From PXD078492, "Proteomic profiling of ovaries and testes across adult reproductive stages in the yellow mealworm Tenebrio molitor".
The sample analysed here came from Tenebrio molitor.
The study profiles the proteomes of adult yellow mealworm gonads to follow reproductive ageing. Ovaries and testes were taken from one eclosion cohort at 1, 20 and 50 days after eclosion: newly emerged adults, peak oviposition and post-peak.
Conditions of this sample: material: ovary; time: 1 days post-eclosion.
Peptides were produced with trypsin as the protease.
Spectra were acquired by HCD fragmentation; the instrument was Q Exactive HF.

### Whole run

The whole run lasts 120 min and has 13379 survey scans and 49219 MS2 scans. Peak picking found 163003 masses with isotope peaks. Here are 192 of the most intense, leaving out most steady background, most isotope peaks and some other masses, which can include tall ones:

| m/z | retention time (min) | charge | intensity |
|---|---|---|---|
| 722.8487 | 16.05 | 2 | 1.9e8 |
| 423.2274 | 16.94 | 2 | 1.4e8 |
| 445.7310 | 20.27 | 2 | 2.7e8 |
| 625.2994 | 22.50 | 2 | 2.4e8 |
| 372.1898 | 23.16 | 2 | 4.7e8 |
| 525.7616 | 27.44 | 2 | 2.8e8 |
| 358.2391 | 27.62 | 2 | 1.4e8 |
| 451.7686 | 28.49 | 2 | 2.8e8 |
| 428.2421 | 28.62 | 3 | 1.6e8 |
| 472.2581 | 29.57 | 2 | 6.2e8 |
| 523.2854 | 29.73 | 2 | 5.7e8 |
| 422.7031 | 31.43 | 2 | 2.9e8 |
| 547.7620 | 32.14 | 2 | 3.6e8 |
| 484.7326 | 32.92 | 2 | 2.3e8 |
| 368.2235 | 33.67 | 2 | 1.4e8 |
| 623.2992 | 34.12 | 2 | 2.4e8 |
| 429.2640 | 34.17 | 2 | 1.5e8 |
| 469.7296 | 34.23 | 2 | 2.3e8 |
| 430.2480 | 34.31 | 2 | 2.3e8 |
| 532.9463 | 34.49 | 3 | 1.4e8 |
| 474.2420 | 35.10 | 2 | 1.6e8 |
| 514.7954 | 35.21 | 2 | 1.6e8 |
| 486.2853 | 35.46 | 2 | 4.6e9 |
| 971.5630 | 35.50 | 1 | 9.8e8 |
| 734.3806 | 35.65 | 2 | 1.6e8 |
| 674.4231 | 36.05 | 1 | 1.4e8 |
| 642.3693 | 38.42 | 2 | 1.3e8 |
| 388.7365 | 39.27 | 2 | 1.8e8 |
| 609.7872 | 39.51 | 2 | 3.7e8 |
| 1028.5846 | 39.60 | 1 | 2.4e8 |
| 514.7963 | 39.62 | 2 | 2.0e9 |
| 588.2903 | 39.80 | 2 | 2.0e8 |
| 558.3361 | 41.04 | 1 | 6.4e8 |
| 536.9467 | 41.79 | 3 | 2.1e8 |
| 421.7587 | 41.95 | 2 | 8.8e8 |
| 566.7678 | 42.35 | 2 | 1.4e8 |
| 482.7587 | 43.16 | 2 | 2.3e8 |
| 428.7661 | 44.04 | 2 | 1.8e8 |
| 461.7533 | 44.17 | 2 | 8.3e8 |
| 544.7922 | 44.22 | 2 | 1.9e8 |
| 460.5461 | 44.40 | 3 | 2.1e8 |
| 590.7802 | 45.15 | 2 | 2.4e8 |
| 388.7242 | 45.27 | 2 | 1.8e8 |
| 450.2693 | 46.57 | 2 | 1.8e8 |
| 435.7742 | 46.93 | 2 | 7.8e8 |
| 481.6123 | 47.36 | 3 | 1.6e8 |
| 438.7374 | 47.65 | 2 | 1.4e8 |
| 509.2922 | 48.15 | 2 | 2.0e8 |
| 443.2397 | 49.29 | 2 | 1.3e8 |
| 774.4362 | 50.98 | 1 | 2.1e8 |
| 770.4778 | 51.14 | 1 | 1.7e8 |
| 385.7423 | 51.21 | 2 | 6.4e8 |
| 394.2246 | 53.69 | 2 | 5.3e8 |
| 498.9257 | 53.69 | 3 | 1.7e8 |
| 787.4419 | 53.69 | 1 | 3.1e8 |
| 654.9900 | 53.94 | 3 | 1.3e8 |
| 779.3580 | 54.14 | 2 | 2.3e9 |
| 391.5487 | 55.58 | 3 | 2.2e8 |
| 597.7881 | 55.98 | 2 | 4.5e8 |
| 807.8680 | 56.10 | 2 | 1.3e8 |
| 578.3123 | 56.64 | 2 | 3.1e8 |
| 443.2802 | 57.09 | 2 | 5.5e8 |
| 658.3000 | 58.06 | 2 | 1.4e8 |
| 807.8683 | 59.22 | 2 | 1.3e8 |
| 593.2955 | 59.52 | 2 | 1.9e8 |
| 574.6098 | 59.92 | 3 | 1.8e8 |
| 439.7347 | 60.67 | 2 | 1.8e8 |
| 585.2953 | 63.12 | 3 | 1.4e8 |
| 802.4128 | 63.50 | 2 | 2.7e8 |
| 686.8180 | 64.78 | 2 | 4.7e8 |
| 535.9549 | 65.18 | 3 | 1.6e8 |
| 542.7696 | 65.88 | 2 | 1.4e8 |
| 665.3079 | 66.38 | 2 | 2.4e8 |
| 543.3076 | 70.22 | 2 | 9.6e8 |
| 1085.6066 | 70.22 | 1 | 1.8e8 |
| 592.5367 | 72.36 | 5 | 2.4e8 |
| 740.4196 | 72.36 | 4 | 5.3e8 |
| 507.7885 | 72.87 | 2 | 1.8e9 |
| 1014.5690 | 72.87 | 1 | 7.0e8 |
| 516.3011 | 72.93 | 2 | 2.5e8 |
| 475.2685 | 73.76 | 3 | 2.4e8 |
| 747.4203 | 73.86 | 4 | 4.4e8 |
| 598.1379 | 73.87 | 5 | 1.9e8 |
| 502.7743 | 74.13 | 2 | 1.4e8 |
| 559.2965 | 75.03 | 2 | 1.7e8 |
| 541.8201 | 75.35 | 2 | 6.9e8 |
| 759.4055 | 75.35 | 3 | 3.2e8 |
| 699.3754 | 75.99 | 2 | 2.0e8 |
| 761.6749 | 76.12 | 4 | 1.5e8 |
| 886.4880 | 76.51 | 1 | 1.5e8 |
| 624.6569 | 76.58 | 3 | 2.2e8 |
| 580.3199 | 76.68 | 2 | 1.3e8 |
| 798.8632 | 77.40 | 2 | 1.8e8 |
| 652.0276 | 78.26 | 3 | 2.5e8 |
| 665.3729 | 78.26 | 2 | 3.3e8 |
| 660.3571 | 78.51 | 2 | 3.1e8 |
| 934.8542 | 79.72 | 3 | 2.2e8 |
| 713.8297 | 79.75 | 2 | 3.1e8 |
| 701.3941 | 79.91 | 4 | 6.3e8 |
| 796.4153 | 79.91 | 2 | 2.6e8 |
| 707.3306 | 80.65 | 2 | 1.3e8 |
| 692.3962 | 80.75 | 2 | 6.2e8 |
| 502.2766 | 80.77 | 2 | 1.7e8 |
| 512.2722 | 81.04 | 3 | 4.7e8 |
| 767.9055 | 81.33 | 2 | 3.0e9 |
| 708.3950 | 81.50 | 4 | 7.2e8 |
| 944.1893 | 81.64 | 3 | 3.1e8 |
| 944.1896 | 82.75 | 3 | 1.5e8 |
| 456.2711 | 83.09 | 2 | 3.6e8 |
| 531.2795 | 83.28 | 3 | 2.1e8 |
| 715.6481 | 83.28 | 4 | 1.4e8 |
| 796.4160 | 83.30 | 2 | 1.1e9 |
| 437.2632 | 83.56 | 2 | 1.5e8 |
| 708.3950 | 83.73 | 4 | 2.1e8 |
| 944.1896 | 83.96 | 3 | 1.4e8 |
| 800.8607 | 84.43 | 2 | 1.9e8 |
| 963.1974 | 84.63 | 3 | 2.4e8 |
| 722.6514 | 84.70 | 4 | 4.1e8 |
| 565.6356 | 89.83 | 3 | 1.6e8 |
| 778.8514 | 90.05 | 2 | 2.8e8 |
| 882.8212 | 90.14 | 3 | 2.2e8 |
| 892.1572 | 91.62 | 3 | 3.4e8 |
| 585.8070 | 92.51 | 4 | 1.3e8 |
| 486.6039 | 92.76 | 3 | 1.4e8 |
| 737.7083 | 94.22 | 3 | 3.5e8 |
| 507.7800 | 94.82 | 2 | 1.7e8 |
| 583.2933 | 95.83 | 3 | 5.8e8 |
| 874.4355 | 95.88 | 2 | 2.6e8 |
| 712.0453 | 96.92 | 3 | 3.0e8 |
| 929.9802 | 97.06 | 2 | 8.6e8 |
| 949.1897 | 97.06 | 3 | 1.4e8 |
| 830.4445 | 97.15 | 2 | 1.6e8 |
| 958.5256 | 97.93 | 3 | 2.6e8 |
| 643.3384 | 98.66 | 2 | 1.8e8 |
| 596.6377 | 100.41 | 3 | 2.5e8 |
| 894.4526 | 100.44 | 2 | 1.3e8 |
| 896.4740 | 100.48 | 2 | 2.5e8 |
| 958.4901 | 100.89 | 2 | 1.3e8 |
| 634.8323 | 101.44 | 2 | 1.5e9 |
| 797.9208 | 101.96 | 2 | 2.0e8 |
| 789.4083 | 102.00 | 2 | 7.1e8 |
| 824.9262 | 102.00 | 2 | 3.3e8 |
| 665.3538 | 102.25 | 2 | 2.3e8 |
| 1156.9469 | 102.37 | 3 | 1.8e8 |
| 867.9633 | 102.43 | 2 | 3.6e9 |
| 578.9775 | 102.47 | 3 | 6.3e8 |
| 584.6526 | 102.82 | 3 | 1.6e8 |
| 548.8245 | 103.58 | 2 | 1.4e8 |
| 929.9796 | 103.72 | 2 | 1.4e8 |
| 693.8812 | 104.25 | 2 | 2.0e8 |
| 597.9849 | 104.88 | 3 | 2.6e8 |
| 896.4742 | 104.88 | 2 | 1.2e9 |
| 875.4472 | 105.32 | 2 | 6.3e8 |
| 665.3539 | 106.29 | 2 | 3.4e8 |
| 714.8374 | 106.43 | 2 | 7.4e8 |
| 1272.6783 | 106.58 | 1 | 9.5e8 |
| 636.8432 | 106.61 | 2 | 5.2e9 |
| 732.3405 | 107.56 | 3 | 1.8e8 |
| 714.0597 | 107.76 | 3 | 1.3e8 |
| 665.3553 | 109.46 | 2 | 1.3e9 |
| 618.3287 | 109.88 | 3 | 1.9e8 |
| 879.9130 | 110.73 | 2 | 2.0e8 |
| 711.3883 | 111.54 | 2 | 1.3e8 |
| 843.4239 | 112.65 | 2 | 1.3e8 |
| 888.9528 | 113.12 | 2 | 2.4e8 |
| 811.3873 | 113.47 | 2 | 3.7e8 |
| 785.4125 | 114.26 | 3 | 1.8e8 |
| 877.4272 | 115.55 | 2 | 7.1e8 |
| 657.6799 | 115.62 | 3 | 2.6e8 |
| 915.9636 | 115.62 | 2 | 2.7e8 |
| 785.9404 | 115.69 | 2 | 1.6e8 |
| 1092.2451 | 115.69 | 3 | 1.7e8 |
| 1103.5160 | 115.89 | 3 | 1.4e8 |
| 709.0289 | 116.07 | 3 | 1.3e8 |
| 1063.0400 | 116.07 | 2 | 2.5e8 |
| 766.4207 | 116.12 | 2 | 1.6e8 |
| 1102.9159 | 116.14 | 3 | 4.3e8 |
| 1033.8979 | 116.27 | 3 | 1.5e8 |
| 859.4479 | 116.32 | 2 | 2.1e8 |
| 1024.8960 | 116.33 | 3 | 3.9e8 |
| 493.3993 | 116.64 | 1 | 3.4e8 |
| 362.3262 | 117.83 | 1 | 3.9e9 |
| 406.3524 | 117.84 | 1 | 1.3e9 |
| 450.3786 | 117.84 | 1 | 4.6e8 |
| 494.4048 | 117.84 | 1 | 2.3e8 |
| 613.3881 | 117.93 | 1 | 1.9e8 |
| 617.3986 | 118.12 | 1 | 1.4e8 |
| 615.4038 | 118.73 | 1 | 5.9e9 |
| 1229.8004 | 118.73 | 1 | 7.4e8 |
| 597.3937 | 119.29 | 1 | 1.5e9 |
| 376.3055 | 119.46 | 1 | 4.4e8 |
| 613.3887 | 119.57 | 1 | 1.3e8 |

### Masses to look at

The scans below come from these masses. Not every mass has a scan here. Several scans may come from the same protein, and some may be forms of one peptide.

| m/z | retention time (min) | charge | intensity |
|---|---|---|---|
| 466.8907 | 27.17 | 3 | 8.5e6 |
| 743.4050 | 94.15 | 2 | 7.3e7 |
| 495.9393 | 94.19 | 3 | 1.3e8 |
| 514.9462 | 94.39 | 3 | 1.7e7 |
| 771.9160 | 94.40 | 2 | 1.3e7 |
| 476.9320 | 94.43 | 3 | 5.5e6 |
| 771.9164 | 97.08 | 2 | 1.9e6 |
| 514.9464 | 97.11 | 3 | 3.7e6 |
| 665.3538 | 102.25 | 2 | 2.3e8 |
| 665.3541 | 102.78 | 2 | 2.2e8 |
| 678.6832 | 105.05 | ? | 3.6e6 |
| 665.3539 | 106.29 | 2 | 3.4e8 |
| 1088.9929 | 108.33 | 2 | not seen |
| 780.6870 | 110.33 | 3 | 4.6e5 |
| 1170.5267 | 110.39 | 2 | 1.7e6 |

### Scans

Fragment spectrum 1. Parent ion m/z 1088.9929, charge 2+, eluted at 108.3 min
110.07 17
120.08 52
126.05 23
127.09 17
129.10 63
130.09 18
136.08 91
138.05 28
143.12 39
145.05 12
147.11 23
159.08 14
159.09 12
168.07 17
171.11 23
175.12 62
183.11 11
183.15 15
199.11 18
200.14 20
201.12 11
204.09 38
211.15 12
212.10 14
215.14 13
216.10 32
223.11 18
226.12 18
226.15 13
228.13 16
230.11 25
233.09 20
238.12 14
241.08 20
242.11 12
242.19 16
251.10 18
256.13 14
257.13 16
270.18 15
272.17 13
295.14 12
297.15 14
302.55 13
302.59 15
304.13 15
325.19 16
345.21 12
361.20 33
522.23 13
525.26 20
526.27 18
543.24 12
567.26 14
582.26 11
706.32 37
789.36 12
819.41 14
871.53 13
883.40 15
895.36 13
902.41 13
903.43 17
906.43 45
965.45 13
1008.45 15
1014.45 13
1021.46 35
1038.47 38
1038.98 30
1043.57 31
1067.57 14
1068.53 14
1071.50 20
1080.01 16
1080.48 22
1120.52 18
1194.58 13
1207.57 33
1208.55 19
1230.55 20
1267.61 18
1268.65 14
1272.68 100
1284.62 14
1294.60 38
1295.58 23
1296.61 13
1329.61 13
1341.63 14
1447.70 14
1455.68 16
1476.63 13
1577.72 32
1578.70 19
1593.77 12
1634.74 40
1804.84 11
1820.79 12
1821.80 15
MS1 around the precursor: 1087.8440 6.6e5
Peak identities:
175.12 y1+
361.20 y2+
706.32 y5+
819.41 y6+
906.43 y7+
1021.46 y8+
1120.52 y9+
1207.57 y10+
1294.60 y11+
1577.72 y13+
789.36 y13++
1634.74 y14+
1820.79 y16+
1038.47 y19++
199.11 b2+
256.13 b3+
543.24 b6+
883.40 b9+
902.41 y16-NH3++
238.12 b3-H2O+
171.11 a2+
228.13 a3+
1080.48 precursor-NH3++
216.10 internal-GTG
159.09 immonium W
1821.80 y16+ isotope
What it could be:
#1 TPGTGEGPWSSVDSLSEEWR	0.99
Protein: 56 kDa early-staged encapsulation-inducing protein (enp-2, Q9Y1W6)

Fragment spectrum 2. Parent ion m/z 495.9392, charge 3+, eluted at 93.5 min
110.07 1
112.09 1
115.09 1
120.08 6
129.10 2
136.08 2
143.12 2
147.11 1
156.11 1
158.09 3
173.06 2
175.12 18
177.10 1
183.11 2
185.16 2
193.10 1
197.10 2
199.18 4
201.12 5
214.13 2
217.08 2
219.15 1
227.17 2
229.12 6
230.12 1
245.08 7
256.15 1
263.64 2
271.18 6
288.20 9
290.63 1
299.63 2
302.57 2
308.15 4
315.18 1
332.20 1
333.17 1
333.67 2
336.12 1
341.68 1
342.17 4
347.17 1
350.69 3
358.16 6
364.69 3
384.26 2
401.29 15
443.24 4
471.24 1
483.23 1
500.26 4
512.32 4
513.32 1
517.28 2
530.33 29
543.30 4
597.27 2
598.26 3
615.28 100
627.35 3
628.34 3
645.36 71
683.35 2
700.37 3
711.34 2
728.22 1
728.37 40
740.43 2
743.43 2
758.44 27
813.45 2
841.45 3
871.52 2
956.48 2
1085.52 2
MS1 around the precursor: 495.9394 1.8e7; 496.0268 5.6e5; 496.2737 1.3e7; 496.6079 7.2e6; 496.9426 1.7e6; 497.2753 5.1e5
Peak identities:
175.12 y1+
288.20 y2+
401.29 y3+
530.33 y4+
645.36 y5+
758.44 y6+
871.52 y7+
214.13 b2+
315.18 b3+
158.09 b3++
443.24 b4+
500.26 b5+
615.28 b6+
308.15 b6++
728.37 b7+
364.69 b7++
841.45 b8+
956.48 b9+
1085.52 b10+
271.18 y2-NH3+
384.26 y3-NH3+
512.32 y4-H2O+
627.35 y5-H2O+
740.43 y6-H2O+
197.10 b2-NH3+
483.23 b5-NH3+
597.27 b6-H2O+
598.26 b6-NH3+
299.63 b6-NH3++
711.34 b7-NH3+
700.37 a7+
813.45 a8+
173.06 internal-GD
199.18 internal-IL-CO
201.12 internal-DI-CO
217.08 internal-DE-CO
227.17 internal-IL
229.12 internal-DI
245.08 internal-DE
358.16 internal-LDE
471.24 internal-ILDE
112.09 immonium R-NH3
What it could be:
#1 GRTQGDILDEILR	0.99
Protein: 56 kDa early-staged encapsulation-inducing protein (enp-2, Q9Y1W6)

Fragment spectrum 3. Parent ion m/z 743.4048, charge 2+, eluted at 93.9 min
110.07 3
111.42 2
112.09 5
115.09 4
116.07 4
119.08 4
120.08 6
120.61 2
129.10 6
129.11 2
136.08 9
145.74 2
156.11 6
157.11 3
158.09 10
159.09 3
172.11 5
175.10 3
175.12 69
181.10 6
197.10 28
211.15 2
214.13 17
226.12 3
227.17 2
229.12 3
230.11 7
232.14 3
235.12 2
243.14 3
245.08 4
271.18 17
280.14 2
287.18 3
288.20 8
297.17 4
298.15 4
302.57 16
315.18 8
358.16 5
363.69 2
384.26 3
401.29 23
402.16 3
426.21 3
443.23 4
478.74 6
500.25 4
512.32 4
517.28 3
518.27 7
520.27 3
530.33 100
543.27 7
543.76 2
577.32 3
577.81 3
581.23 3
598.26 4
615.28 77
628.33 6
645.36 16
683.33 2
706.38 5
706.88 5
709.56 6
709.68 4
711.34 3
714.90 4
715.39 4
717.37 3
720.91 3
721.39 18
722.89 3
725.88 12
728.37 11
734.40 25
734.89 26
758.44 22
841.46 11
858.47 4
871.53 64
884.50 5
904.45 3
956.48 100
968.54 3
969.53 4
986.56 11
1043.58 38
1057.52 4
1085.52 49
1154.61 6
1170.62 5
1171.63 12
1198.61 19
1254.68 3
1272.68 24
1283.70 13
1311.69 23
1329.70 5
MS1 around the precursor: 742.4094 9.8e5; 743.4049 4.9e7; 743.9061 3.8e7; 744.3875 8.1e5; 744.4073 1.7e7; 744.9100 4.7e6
The same neutral mass as scan 2, at another charge and at about the same time. The peaks in common include that scan's b10+, y1+, y2+, y3+, y4+, y5+, y6+ and y7+.
Peak identities:
175.12 y1+
288.20 y2+
401.29 y3+
530.33 y4+
645.36 y5+
758.44 y6+
871.53 y7+
986.56 y8+
1043.58 y9+
1171.63 y10+
1272.68 y11+
714.90 y12++
214.13 b2+
315.18 b3+
443.23 b4+
500.25 b5+
615.28 b6+
728.37 b7+
841.46 b8+
956.48 b9+
478.74 b9++
1085.52 b10+
543.27 b10++
1198.61 b11+
1311.69 b12+
157.11 y1-H2O+
158.09 y1-NH3+
271.18 y2-NH3+
384.26 y3-NH3+
512.32 y4-H2O+
628.33 y5-NH3+
968.54 y8-H2O+
969.53 y8-NH3+
1154.61 y10-NH3+
577.32 y10-H2O++
577.81 y10-NH3++
1254.68 y11-H2O+
706.38 y12-NH3++
197.10 b2-NH3+
297.17 b3-H2O+
298.15 b3-NH3+
426.21 b4-NH3+
598.26 b6-NH3+
711.34 b7-NH3+
287.18 a3+
1170.62 a11+
1283.70 a12+
734.40 precursor-H2O++
734.89 precursor-NH3++
227.17 internal-IL
229.12 internal-DI
230.11 internal-TQ
243.14 internal-EI
245.08 internal-DE
358.16 internal-LDE
402.16 internal-TQGD
112.09 immonium R-NH3
129.11 immonium R
706.88 y12-NH3++ isotope
What it could be:
#1 GRTQGDILDEILR	0.99
Protein: 56 kDa early-staged encapsulation-inducing protein (enp-2, Q9Y1W6)

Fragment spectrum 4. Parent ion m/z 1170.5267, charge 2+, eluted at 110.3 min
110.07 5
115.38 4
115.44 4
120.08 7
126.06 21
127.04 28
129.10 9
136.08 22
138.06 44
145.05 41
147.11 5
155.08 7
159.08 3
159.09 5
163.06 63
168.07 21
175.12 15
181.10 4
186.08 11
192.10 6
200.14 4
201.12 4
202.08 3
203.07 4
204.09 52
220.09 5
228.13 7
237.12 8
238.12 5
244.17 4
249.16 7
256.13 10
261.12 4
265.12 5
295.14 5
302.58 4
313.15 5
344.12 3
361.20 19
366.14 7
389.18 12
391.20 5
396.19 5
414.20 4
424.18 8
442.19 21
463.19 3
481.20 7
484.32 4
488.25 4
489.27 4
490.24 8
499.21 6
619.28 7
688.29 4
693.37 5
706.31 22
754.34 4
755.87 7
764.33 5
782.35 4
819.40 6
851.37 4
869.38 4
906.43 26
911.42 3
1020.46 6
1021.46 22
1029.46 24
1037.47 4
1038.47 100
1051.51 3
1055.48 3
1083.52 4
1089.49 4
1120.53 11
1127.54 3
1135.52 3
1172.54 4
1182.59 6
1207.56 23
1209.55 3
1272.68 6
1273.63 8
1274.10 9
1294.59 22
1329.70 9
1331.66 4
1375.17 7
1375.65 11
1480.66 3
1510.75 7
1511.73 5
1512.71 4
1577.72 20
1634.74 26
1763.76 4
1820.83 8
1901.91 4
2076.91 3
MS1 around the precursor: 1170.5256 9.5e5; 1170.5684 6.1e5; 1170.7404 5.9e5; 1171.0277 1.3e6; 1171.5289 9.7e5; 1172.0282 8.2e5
Relative to scan 1, this peptide measures about 163.07 Da heavier. The peaks in common include scan 1's y6+, y7+, y8+, y9+, y10+, y11+, y13+ and y19++.
Peak identities:
175.12 y1+
361.20 y2+
490.24 y3+
619.28 y4+
819.40 y6+
906.43 y7+
1021.46 y8+
1120.53 y9+
1207.56 y10+
1294.59 y11+
1480.66 y12+
1577.72 y13+
1038.47 y19++
265.12 b2+
1634.74 b16+
1029.46 y19-H2O++
688.29 b7-H2O+
237.12 a2+
238.12 internal-TPG-H2O
256.13 internal-TPG
313.15 internal-PGTG
442.19 internal-PGTGE
499.21 internal-PGTGEG
136.08 immonium Y
159.09 immonium W
What it could be:
#1 YTPGTGEGPWSSVDSLSEEWR	0.99
Protein: 56 kDa early-staged encapsulation-inducing protein (enp-2, Q9Y1W6)

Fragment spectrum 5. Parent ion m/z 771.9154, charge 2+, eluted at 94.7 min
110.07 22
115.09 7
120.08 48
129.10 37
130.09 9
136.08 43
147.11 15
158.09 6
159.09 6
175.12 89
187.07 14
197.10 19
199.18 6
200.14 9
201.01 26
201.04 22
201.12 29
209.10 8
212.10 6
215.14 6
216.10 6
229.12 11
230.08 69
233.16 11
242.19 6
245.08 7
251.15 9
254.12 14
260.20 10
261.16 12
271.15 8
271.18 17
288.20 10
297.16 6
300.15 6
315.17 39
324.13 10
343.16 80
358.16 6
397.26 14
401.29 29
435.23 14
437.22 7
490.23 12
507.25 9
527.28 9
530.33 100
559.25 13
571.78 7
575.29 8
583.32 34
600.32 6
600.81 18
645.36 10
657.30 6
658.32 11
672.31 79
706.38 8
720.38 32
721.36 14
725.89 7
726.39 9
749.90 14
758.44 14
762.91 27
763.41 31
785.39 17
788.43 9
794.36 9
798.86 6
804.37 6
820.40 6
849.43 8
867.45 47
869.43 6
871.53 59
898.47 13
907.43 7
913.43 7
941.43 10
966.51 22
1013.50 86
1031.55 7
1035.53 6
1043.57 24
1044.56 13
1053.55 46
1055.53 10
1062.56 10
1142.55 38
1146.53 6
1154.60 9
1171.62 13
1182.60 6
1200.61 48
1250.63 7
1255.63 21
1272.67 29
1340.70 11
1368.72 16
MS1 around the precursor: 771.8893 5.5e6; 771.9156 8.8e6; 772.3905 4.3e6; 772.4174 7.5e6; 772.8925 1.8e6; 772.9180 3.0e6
Compared with scan 2, this peptide measures about 57.02 Da heavier. Recurring here: scan 2's y1+, y2+, y3+, y4+, y5+, y6+ and y7+. Moved by the same mass: that scan's b2+ to 271.15, b6+ to 672.31, b7+ to 785.39, b8+ to 898.47, b9+ to 1013.50.
Peak identities:
175.12 y1+
288.20 y2+
401.29 y3+
530.33 y4+
645.36 y5+
758.44 y6+
871.53 y7+
1043.57 y9+
1171.62 y10+
1272.67 y11+
271.15 b2+
672.31 b6+
785.39 b7+
898.47 b8+
1013.50 b9+
507.25 b9++
1142.55 b10+
571.78 b10++
1255.63 b11+
1368.72 b12+
158.09 y1-NH3+
271.18 y2-NH3+
1154.60 y10-NH3+
706.38 y12-NH3++
254.12 b2-NH3+
762.91 precursor-H2O++
763.41 precursor-NH3++
201.12 internal-DI-CO
229.12 internal-DI
245.08 internal-DE
358.16 internal-LDE
What it could be:
#1 [+57.0215]-GRTQGDILDEILR	0.60
Protein: 56 kDa early-staged encapsulation-inducing protein (enp-2, Q9Y1W6), if the peptide is right

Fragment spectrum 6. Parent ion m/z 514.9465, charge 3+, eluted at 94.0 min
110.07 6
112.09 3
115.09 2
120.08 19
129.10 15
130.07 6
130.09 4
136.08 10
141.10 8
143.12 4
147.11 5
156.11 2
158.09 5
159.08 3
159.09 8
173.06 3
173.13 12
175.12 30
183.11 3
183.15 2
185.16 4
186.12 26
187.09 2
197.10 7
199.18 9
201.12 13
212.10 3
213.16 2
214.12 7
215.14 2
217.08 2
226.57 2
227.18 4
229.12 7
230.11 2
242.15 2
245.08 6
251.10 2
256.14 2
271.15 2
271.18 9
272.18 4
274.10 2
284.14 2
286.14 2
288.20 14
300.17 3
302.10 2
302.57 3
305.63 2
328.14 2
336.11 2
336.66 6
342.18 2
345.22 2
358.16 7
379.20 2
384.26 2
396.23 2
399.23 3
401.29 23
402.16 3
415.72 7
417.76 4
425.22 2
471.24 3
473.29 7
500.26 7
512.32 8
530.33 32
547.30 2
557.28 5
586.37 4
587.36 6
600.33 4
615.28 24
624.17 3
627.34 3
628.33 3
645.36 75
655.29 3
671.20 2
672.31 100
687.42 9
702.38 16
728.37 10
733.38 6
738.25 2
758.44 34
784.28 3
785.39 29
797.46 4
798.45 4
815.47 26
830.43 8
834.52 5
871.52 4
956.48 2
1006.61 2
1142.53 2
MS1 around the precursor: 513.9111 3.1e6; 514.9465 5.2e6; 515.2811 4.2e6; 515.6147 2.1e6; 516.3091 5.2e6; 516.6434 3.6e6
Relative to scan 2, this peptide measures about 57.02 Da heavier. Recurring here: scan 2's y1+, y2+, y3+, y4+, y5+, y6+ and y7+. Moved by the same mass, divided by the ion's charge: that scan's b2+ to 271.15, b4+ to 500.26, b5+ to 557.28, b6+ to 672.31, b6++ to 336.66.
Peak identities:
175.12 y1+
288.20 y2+
401.29 y3+
530.33 y4+
645.36 y5+
758.44 y6+
871.52 y7+
271.15 b2+
500.26 b4+
557.28 b5+
672.31 b6+
336.66 b6++
785.39 b7+
1142.53 b10+
628.33 b11++
158.09 y1-NH3+
271.18 y2-NH3+
384.26 y3-NH3+
512.32 y4-H2O+
627.34 y5-H2O+
655.29 b6-NH3+
328.14 b6-NH3++
173.06 internal-GD
199.18 internal-IL-CO
201.12 internal-DI-CO
212.10 internal-TQ-H2O
217.08 internal-DE-CO
227.18 internal-IL
229.12 internal-DI
230.11 internal-TQ
245.08 internal-DE
286.14 internal-GDI
358.16 internal-LDE
402.16 internal-TQGD
112.09 immonium R-NH3
What it could be:
#1 [+57.0215]-GRTQGDILDEILR	0.70
Protein: 56 kDa early-staged encapsulation-inducing protein (enp-2, Q9Y1W6), if the peptide is right

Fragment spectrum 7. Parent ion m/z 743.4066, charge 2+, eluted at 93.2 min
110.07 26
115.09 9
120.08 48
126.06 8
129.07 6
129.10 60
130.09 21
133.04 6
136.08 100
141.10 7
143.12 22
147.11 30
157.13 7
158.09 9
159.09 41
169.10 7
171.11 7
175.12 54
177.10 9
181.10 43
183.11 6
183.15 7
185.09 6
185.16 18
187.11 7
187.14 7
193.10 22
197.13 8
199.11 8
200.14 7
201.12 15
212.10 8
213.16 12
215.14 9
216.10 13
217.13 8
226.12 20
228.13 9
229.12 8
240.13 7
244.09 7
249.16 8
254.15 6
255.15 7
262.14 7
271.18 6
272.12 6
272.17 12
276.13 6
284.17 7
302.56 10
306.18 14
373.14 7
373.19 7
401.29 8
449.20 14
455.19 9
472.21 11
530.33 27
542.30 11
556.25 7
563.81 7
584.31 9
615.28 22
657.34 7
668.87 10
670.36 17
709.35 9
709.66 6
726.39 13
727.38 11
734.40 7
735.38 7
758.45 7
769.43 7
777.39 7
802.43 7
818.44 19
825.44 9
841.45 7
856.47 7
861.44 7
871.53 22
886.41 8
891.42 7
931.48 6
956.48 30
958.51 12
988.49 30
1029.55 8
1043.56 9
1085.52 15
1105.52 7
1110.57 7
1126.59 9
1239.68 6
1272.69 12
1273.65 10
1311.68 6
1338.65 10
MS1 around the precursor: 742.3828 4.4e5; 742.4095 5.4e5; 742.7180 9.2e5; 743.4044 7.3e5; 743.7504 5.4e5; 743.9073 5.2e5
Same neutral mass as scan 2, in a different charge state and at about the same time. Recurring here: that scan's b8+, b9+, b10+, y1+, y3+, y4+, y6+ and y7+.
Peak identities:
175.12 y1+
401.29 y3+
530.33 y4+
758.45 y6+
871.53 y7+
1043.56 y9+
1272.69 y11+
615.28 b6+
841.45 b8+
956.48 b9+
1085.52 b10+
1311.68 b12+
158.09 y1-NH3+
271.18 y2-NH3+
734.40 precursor-H2O++
What it could be:
#1 GRTQGDILDEILR	0.99
Protein: 56 kDa early-staged encapsulation-inducing protein (enp-2, Q9Y1W6)

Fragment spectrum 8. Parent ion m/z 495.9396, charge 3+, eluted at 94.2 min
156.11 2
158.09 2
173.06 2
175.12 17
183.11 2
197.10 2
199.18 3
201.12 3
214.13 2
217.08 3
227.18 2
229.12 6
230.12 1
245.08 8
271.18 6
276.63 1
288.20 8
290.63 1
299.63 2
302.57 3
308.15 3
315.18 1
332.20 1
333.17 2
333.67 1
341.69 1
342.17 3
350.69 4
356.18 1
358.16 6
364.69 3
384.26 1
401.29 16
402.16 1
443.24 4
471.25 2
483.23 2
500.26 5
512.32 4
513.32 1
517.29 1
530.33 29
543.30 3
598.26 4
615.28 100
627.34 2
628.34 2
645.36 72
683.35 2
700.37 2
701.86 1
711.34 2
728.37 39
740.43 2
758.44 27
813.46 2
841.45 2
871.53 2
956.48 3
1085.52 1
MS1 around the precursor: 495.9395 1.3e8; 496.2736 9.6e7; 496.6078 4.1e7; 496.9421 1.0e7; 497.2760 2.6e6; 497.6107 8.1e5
The same precursor as scan 2. Recurring here: scan 2's b10+, y1+, y2+, y3+, y4+, y5+, y6+ and y7+.
Peak identities:
175.12 y1+
288.20 y2+
401.29 y3+
530.33 y4+
645.36 y5+
758.44 y6+
871.53 y7+
214.13 b2+
315.18 b3+
158.09 b3++
443.24 b4+
500.26 b5+
615.28 b6+
308.15 b6++
728.37 b7+
364.69 b7++
841.45 b8+
956.48 b9+
1085.52 b10+
271.18 y2-NH3+
384.26 y3-NH3+
512.32 y4-H2O+
627.34 y5-H2O+
740.43 y6-H2O+
197.10 b2-NH3+
483.23 b5-NH3+
598.26 b6-NH3+
299.63 b6-NH3++
711.34 b7-NH3+
356.18 b7-NH3++
700.37 a7+
173.06 internal-GD
199.18 internal-IL-CO
201.12 internal-DI-CO
217.08 internal-DE-CO
227.18 internal-IL
229.12 internal-DI
245.08 internal-DE
358.16 internal-LDE
402.16 internal-TQGD
471.25 internal-ILDE
What it could be:
#1 GRTQGDILDEILR	0.99
Protein: 56 kDa early-staged encapsulation-inducing protein (enp-2, Q9Y1W6)

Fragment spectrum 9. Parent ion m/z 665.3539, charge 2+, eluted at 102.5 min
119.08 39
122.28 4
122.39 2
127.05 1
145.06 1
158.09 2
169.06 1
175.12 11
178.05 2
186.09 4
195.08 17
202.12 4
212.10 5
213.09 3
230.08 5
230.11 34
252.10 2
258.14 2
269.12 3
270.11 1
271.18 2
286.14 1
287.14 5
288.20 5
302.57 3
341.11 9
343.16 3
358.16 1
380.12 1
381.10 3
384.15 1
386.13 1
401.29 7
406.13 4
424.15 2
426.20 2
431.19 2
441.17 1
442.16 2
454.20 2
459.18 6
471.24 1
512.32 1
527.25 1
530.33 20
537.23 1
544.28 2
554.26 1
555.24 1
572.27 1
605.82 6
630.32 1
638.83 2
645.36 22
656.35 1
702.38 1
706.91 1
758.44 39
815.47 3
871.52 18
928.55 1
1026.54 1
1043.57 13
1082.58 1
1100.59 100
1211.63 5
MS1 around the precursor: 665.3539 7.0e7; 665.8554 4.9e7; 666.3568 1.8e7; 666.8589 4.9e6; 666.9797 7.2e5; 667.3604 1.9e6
Relative to scan 3, the neutral mass is about 156.10 Da lighter. Shared peaks include that scan's y1+, y2+, y3+, y4+, y5+, y6+ and y7+. Moved by the same mass: that scan's b4+ to 287.14 (b3+ here), b6+ to 459.18 (b4+ here), b7+ to 572.27 (b5+ here).
Peak identities:
175.12 y1+
288.20 y2+
401.29 y3+
530.33 y4+
645.36 y5+
758.44 y6+
871.52 y7+
1043.57 y8+
1100.59 y9+
230.11 b2+
287.14 b3+
459.18 b4+
572.27 b5+
158.09 y1-NH3+
271.18 y2-NH3+
512.32 y4-H2O+
1026.54 y8-NH3+
1082.58 y9-H2O+
1211.63 y10-NH3+
605.82 y10-H2O++
212.10 b2-H2O+
213.09 b2-NH3+
269.12 b3-H2O+
270.11 b3-NH3+
441.17 b4-H2O+
442.16 b4-NH3+
554.26 b5-H2O+
555.24 b5-NH3+
202.12 a2+
431.19 a4+
544.28 a5+
656.35 precursor-H2O++
186.09 internal-QG
230.08 internal-GD[+57.0215]
258.14 internal-D[+57.0215]I-CO
286.14 internal-D[+57.0215]I
343.16 internal-GD[+57.0215]I
358.16 internal-LDE
471.24 internal-ILDE
What it could be:
#1 TQGD[+57.0215]ILDEILR	0.75
Protein: 56 kDa early-staged encapsulation-inducing protein (enp-2, Q9Y1W6), if the peptide is right

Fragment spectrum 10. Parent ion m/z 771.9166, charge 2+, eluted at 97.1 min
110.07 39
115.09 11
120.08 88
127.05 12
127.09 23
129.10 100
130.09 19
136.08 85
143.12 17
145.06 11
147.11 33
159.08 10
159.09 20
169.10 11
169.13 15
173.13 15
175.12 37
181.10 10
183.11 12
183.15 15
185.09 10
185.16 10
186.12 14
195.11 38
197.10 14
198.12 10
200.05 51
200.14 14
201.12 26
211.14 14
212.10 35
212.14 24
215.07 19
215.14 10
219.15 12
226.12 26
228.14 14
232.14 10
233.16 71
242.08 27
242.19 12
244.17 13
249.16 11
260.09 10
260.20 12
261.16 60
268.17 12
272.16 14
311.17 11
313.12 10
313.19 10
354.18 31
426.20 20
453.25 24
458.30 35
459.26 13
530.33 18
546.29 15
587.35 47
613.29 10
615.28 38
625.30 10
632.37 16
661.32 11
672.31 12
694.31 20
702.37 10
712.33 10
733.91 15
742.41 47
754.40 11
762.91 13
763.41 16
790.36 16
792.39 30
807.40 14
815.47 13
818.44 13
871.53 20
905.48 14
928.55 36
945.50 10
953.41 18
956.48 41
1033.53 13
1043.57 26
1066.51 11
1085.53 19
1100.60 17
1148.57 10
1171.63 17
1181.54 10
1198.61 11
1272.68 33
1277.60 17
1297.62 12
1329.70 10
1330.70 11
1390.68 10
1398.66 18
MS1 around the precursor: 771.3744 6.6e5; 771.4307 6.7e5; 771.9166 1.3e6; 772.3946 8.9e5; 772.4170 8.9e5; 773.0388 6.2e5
Peak identities: no ion series assigned
What it could be: no reliable match

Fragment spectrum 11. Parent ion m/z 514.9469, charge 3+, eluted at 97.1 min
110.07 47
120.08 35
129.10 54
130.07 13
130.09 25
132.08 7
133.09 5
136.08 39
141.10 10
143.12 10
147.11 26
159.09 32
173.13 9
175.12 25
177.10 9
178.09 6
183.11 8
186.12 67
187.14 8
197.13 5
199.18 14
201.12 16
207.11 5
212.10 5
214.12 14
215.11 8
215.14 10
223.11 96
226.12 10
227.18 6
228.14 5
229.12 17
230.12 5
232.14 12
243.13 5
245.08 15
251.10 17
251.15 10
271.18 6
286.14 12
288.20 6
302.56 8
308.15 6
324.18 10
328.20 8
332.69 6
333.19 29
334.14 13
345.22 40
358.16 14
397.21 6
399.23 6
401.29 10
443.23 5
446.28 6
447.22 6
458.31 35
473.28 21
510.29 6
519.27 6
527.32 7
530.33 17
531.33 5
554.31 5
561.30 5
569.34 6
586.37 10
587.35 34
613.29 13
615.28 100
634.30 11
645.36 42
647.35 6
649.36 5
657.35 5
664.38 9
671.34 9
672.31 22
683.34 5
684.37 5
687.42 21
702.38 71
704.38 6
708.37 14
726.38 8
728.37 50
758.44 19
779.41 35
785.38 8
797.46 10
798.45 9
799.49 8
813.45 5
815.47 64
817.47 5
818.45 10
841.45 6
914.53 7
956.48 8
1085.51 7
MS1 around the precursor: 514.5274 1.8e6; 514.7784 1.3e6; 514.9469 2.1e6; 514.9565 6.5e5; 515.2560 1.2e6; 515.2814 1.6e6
Peak identities:
175.12 y1+
288.20 y2+
401.29 y3+
587.35 y4+
702.38 y5+
815.47 y6+
443.23 b4+
615.28 b6+
308.15 b6++
728.37 b7+
841.45 b8+
956.48 b9+
271.18 y2-NH3+
569.34 y4-H2O+
684.37 y5-H2O+
797.46 y6-H2O+
399.23 y6-H2O++
286.14 internal-GDI
What it could be:
#1 GRTQGDILDE[+57.0215]ILR	0.50
Protein: 56 kDa early-staged encapsulation-inducing protein (enp-2, Q9Y1W6), if the peptide is right

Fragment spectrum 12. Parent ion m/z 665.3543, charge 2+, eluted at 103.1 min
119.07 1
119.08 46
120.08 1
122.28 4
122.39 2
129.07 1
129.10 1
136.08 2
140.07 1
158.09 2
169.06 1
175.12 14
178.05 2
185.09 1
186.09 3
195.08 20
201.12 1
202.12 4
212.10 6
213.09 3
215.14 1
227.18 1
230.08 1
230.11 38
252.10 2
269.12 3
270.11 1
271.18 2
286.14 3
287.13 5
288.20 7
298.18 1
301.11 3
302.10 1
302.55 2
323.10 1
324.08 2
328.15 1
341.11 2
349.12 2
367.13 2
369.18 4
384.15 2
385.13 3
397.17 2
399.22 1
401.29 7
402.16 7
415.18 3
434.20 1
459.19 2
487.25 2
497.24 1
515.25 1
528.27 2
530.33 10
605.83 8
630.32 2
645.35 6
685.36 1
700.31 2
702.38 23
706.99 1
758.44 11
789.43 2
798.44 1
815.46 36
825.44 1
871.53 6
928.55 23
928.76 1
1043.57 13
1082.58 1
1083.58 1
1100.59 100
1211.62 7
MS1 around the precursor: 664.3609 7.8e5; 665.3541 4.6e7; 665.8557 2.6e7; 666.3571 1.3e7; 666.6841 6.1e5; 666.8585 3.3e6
Against scan 3, the neutral mass is about 156.10 Da lighter. Shared peaks include scan 3's y1+, y2+, y3+ and y4+. Moved by the same mass: that scan's b4+ to 287.13 (b3+ here).
Peak identities:
175.12 y1+
288.20 y2+
401.29 y3+
530.33 y4+
702.38 y5+
815.46 y6+
928.55 y7+
1043.57 y8+
1100.59 y9+
230.11 b2+
287.13 b3+
402.16 b4+
515.25 b5+
158.09 y1-NH3+
271.18 y2-NH3+
798.44 y6-NH3+
1082.58 y9-H2O+
1083.58 y9-NH3+
1211.62 y10-NH3+
605.83 y10-H2O++
212.10 b2-H2O+
213.09 b2-NH3+
269.12 b3-H2O+
270.11 b3-NH3+
384.15 b4-H2O+
385.13 b4-NH3+
497.24 b5-H2O+
202.12 a2+
487.25 a5+
186.09 internal-QG
227.18 internal-IL
286.14 internal-LD[+57.0215]
301.11 internal-QGD
302.10 internal-D[+57.0215]E
397.17 internal-LD[+57.0215]E-H2O
399.22 internal-ILD[+57.0215]
415.18 internal-LD[+57.0215]E
528.27 internal-ILD[+57.0215]E
What it could be:
#1 TQGDILD[+57.0215]EILR	0.75
Protein: 56 kDa early-staged encapsulation-inducing protein (enp-2, Q9Y1W6), if the peptide is right

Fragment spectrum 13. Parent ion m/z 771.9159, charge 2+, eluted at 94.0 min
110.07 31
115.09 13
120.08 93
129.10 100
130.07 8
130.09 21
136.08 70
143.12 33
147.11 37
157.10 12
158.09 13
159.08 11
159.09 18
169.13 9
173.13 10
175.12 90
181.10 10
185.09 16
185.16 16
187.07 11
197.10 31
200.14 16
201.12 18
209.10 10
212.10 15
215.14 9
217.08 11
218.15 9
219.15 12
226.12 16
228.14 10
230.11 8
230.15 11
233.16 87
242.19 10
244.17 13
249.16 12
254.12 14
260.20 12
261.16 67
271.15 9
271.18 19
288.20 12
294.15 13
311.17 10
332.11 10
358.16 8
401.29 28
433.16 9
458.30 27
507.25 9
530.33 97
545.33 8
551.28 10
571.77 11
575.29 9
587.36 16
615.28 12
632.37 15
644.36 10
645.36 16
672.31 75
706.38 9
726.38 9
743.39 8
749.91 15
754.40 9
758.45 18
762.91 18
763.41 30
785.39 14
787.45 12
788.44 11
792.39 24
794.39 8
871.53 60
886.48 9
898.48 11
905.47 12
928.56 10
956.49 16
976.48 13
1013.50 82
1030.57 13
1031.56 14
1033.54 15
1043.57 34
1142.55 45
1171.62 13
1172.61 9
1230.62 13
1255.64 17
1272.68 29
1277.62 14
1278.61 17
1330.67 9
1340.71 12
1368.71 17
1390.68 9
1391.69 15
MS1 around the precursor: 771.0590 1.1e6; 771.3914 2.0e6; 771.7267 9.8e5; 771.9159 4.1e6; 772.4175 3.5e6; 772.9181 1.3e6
Compared with scan 7, this peptide measures about 57.02 Da heavier. Recurring here: that scan's y1+, y3+, y4+, y6+, y7+, y9+ and y11+. Shifted by that mass: scan 7's b6+ to 672.31, b8+ to 898.48, b9+ to 1013.50, b10+ to 1142.55, b12+ to 1368.71.
Peak identities:
175.12 y1+
288.20 y2+
401.29 y3+
530.33 y4+
645.36 y5+
758.45 y6+
871.53 y7+
1043.57 y9+
1171.62 y10+
1272.68 y11+
271.15 b2+
672.31 b6+
785.39 b7+
898.48 b8+
1013.50 b9+
507.25 b9++
1142.55 b10+
571.77 b10++
1255.64 b11+
1368.71 b12+
158.09 y1-NH3+
271.18 y2-NH3+
706.38 y12-NH3++
254.12 b2-NH3+
1340.71 a12+
762.91 precursor-H2O++
763.41 precursor-NH3++
358.16 internal-LDE
What it could be:
#1 [+57.0215]-GRTQGDILDEILR	0.55
Protein: 56 kDa early-staged encapsulation-inducing protein (enp-2, Q9Y1W6), if the peptide is right

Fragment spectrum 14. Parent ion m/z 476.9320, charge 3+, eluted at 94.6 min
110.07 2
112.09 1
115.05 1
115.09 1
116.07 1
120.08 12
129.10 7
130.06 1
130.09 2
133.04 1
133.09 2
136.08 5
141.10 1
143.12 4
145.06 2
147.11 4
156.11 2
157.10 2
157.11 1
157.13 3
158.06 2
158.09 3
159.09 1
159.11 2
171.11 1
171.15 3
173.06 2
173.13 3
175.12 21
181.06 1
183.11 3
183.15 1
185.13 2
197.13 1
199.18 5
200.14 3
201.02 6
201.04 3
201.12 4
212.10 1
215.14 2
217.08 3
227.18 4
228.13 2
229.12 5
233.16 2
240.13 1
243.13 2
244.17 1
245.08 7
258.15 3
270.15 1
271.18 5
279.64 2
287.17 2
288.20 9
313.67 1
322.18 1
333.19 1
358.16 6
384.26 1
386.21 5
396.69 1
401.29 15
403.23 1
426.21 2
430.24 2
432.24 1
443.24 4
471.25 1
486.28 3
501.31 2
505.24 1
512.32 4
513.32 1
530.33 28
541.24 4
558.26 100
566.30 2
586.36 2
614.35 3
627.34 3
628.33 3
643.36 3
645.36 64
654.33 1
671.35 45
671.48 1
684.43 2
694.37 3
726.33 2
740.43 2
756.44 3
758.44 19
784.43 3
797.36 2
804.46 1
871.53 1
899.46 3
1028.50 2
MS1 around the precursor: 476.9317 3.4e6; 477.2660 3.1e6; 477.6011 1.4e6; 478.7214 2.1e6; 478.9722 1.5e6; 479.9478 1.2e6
Compared with scan 3, the neutral mass is about 57.02 Da lighter. The peaks in common include scan 3's y1+, y2+, y3+, y4+, y5+, y6+ and y7+. Moved by the same mass: that scan's b3+ to 258.15 (b2+ here), b4+ to 386.21 (b3+ here), b5+ to 443.24 (b4+ here), b6+ to 558.26 (b5+ here), b7+ to 671.35 (b6+ here).
Peak identities:
175.12 y1+
288.20 y2+
401.29 y3+
530.33 y4+
645.36 y5+
758.44 y6+
871.53 y7+
258.15 b2+
386.21 b3+
443.24 b4+
558.26 b5+
279.64 b5++
671.35 b6+
784.43 b7+
899.46 b8+
1028.50 b9+
157.11 y1-H2O+
158.09 y1-NH3+
271.18 y2-NH3+
384.26 y3-NH3+
512.32 y4-H2O+
627.34 y5-H2O+
628.33 y5-NH3+
740.43 y6-H2O+
426.21 b4-NH3+
541.24 b5-NH3+
654.33 b6-NH3+
643.36 a6+
756.44 a7+
145.06 internal-GD-CO
173.06 internal-GD
199.18 internal-IL-CO
201.12 internal-DI-CO
215.14 internal-EI-CO
217.08 internal-DE-CO
227.18 internal-IL
229.12 internal-DI
243.13 internal-EI
245.08 internal-DE
358.16 internal-LDE
471.25 internal-ILDE
112.09 immonium R-NH3
What it could be:
#1 RTQGDILDEILR	0.99
Protein: 56 kDa early-staged encapsulation-inducing protein (enp-2, Q9Y1W6)

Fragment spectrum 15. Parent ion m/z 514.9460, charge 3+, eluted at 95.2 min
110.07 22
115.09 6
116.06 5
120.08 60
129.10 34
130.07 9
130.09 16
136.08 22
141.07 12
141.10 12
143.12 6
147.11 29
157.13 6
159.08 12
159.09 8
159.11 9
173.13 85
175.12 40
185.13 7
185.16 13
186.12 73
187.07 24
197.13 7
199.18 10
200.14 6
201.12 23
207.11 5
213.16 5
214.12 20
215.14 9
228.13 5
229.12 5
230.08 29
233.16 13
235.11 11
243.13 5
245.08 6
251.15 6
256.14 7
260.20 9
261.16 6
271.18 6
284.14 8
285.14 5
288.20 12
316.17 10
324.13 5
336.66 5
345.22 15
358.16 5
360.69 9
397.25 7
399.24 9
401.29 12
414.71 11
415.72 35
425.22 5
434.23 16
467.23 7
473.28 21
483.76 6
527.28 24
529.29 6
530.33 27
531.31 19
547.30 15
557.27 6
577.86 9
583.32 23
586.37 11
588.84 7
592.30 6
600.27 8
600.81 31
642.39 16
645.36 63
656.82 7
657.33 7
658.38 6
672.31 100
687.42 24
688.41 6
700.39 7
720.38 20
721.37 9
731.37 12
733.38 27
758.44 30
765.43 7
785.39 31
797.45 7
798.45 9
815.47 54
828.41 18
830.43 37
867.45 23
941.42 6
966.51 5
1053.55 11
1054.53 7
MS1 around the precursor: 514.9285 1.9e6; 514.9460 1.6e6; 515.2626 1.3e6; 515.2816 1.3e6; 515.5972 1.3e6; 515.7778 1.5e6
Peak identities:
175.12 y1+
288.20 y2+
401.29 y3+
530.33 y4+
645.36 y5+
758.44 y6+
672.31 b6+
336.66 b6++
785.39 b7+
271.18 y2-NH3+
358.16 internal-LDE
What it could be:
#1 [+57.0215]-GRTQGDILDEILR	0.35
#2 GRTQGD[+57.0215]ILDEILR	0.15
Protein: 56 kDa early-staged encapsulation-inducing protein (enp-2, Q9Y1W6), if the peptide is right

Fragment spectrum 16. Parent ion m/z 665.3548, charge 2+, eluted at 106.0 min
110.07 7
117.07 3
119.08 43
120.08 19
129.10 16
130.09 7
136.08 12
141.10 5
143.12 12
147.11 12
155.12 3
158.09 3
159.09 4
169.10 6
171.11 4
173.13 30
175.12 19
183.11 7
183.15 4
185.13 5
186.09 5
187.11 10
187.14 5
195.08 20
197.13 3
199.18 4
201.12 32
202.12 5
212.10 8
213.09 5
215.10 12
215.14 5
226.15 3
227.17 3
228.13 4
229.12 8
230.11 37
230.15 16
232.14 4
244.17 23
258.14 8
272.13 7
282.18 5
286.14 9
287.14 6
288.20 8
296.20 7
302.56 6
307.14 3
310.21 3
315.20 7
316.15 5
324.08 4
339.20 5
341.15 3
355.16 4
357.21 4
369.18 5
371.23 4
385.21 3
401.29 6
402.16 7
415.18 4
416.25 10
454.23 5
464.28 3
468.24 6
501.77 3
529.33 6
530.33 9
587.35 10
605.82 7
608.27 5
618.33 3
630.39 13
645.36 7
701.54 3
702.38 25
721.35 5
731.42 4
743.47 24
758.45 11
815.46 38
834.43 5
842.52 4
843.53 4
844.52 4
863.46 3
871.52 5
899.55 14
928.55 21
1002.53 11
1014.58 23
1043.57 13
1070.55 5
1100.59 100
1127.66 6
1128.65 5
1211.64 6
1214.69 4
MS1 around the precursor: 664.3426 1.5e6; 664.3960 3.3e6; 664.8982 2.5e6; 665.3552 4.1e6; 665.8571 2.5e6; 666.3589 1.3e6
Against scan 14, this peptide measures about 99.08 Da lighter. The peaks in common include that scan's y1+, y2+ and y3+. Shifted by that mass: that scan's b3+ to 287.14.
Peak identities:
175.12 y1+
288.20 y2+
401.29 y3+
587.35 y4+
702.38 y5+
815.46 y6+
928.55 y7+
1043.57 y8+
1100.59 y9+
230.11 b2+
287.14 b3+
402.16 b4+
158.09 y1-NH3+
605.82 y10-H2O++
212.10 b2-H2O+
213.09 b2-NH3+
202.12 a2+
286.14 internal-GDI
415.18 internal-LDE[+57.0215]
What it could be:
#1 TQGDILDE[+57.0215]ILR	0.50
#2 TQGDILD[+57.0215]EILR	0.25
Protein: 56 kDa early-staged encapsulation-inducing protein (enp-2, Q9Y1W6), if the peptide is right

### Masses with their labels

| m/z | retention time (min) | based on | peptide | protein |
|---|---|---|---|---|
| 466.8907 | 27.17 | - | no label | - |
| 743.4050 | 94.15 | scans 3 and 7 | GRTQGDILDEILR | enp-2 |
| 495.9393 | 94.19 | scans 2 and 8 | GRTQGDILDEILR | enp-2 |
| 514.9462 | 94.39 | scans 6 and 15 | [+57.0215]-GRTQGDILDEILR (uncertain) | enp-2, if the peptide is right |
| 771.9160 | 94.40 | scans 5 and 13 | [+57.0215]-GRTQGDILDEILR (uncertain) | enp-2, if the peptide is right |
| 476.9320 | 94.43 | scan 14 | RTQGDILDEILR | enp-2 |
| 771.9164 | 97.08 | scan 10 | no label | - |
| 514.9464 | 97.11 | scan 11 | GRTQGDILDE[+57.0215]ILR (only a guess) | enp-2, if the peptide is right |
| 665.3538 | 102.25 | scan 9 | TQGD[+57.0215]ILDEILR (uncertain) | enp-2, if the peptide is right |
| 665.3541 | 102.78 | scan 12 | TQGDILD[+57.0215]EILR (uncertain) | enp-2, if the peptide is right |
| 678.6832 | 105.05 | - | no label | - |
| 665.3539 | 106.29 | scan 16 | TQGDILDE[+57.0215]ILR (uncertain) | enp-2, if the peptide is right |
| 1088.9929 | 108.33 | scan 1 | TPGTGEGPWSSVDSLSEEWR | enp-2 |
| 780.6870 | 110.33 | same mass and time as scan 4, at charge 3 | YTPGTGEGPWSSVDSLSEEWR | enp-2 |
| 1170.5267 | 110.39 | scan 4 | YTPGTGEGPWSSVDSLSEEWR | enp-2 |

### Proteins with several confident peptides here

- Scans 1, 2, 3, 4, 7, 8 and 14: 4 peptides of 56 kDa early-staged encapsulation-inducing protein (enp-2, Q9Y1W6). These scans cover residues 78-98 and 106-118 of its 579 residues. Scans 5, 6, 9, 11, 12, 13, 15 and 16 may belong here too.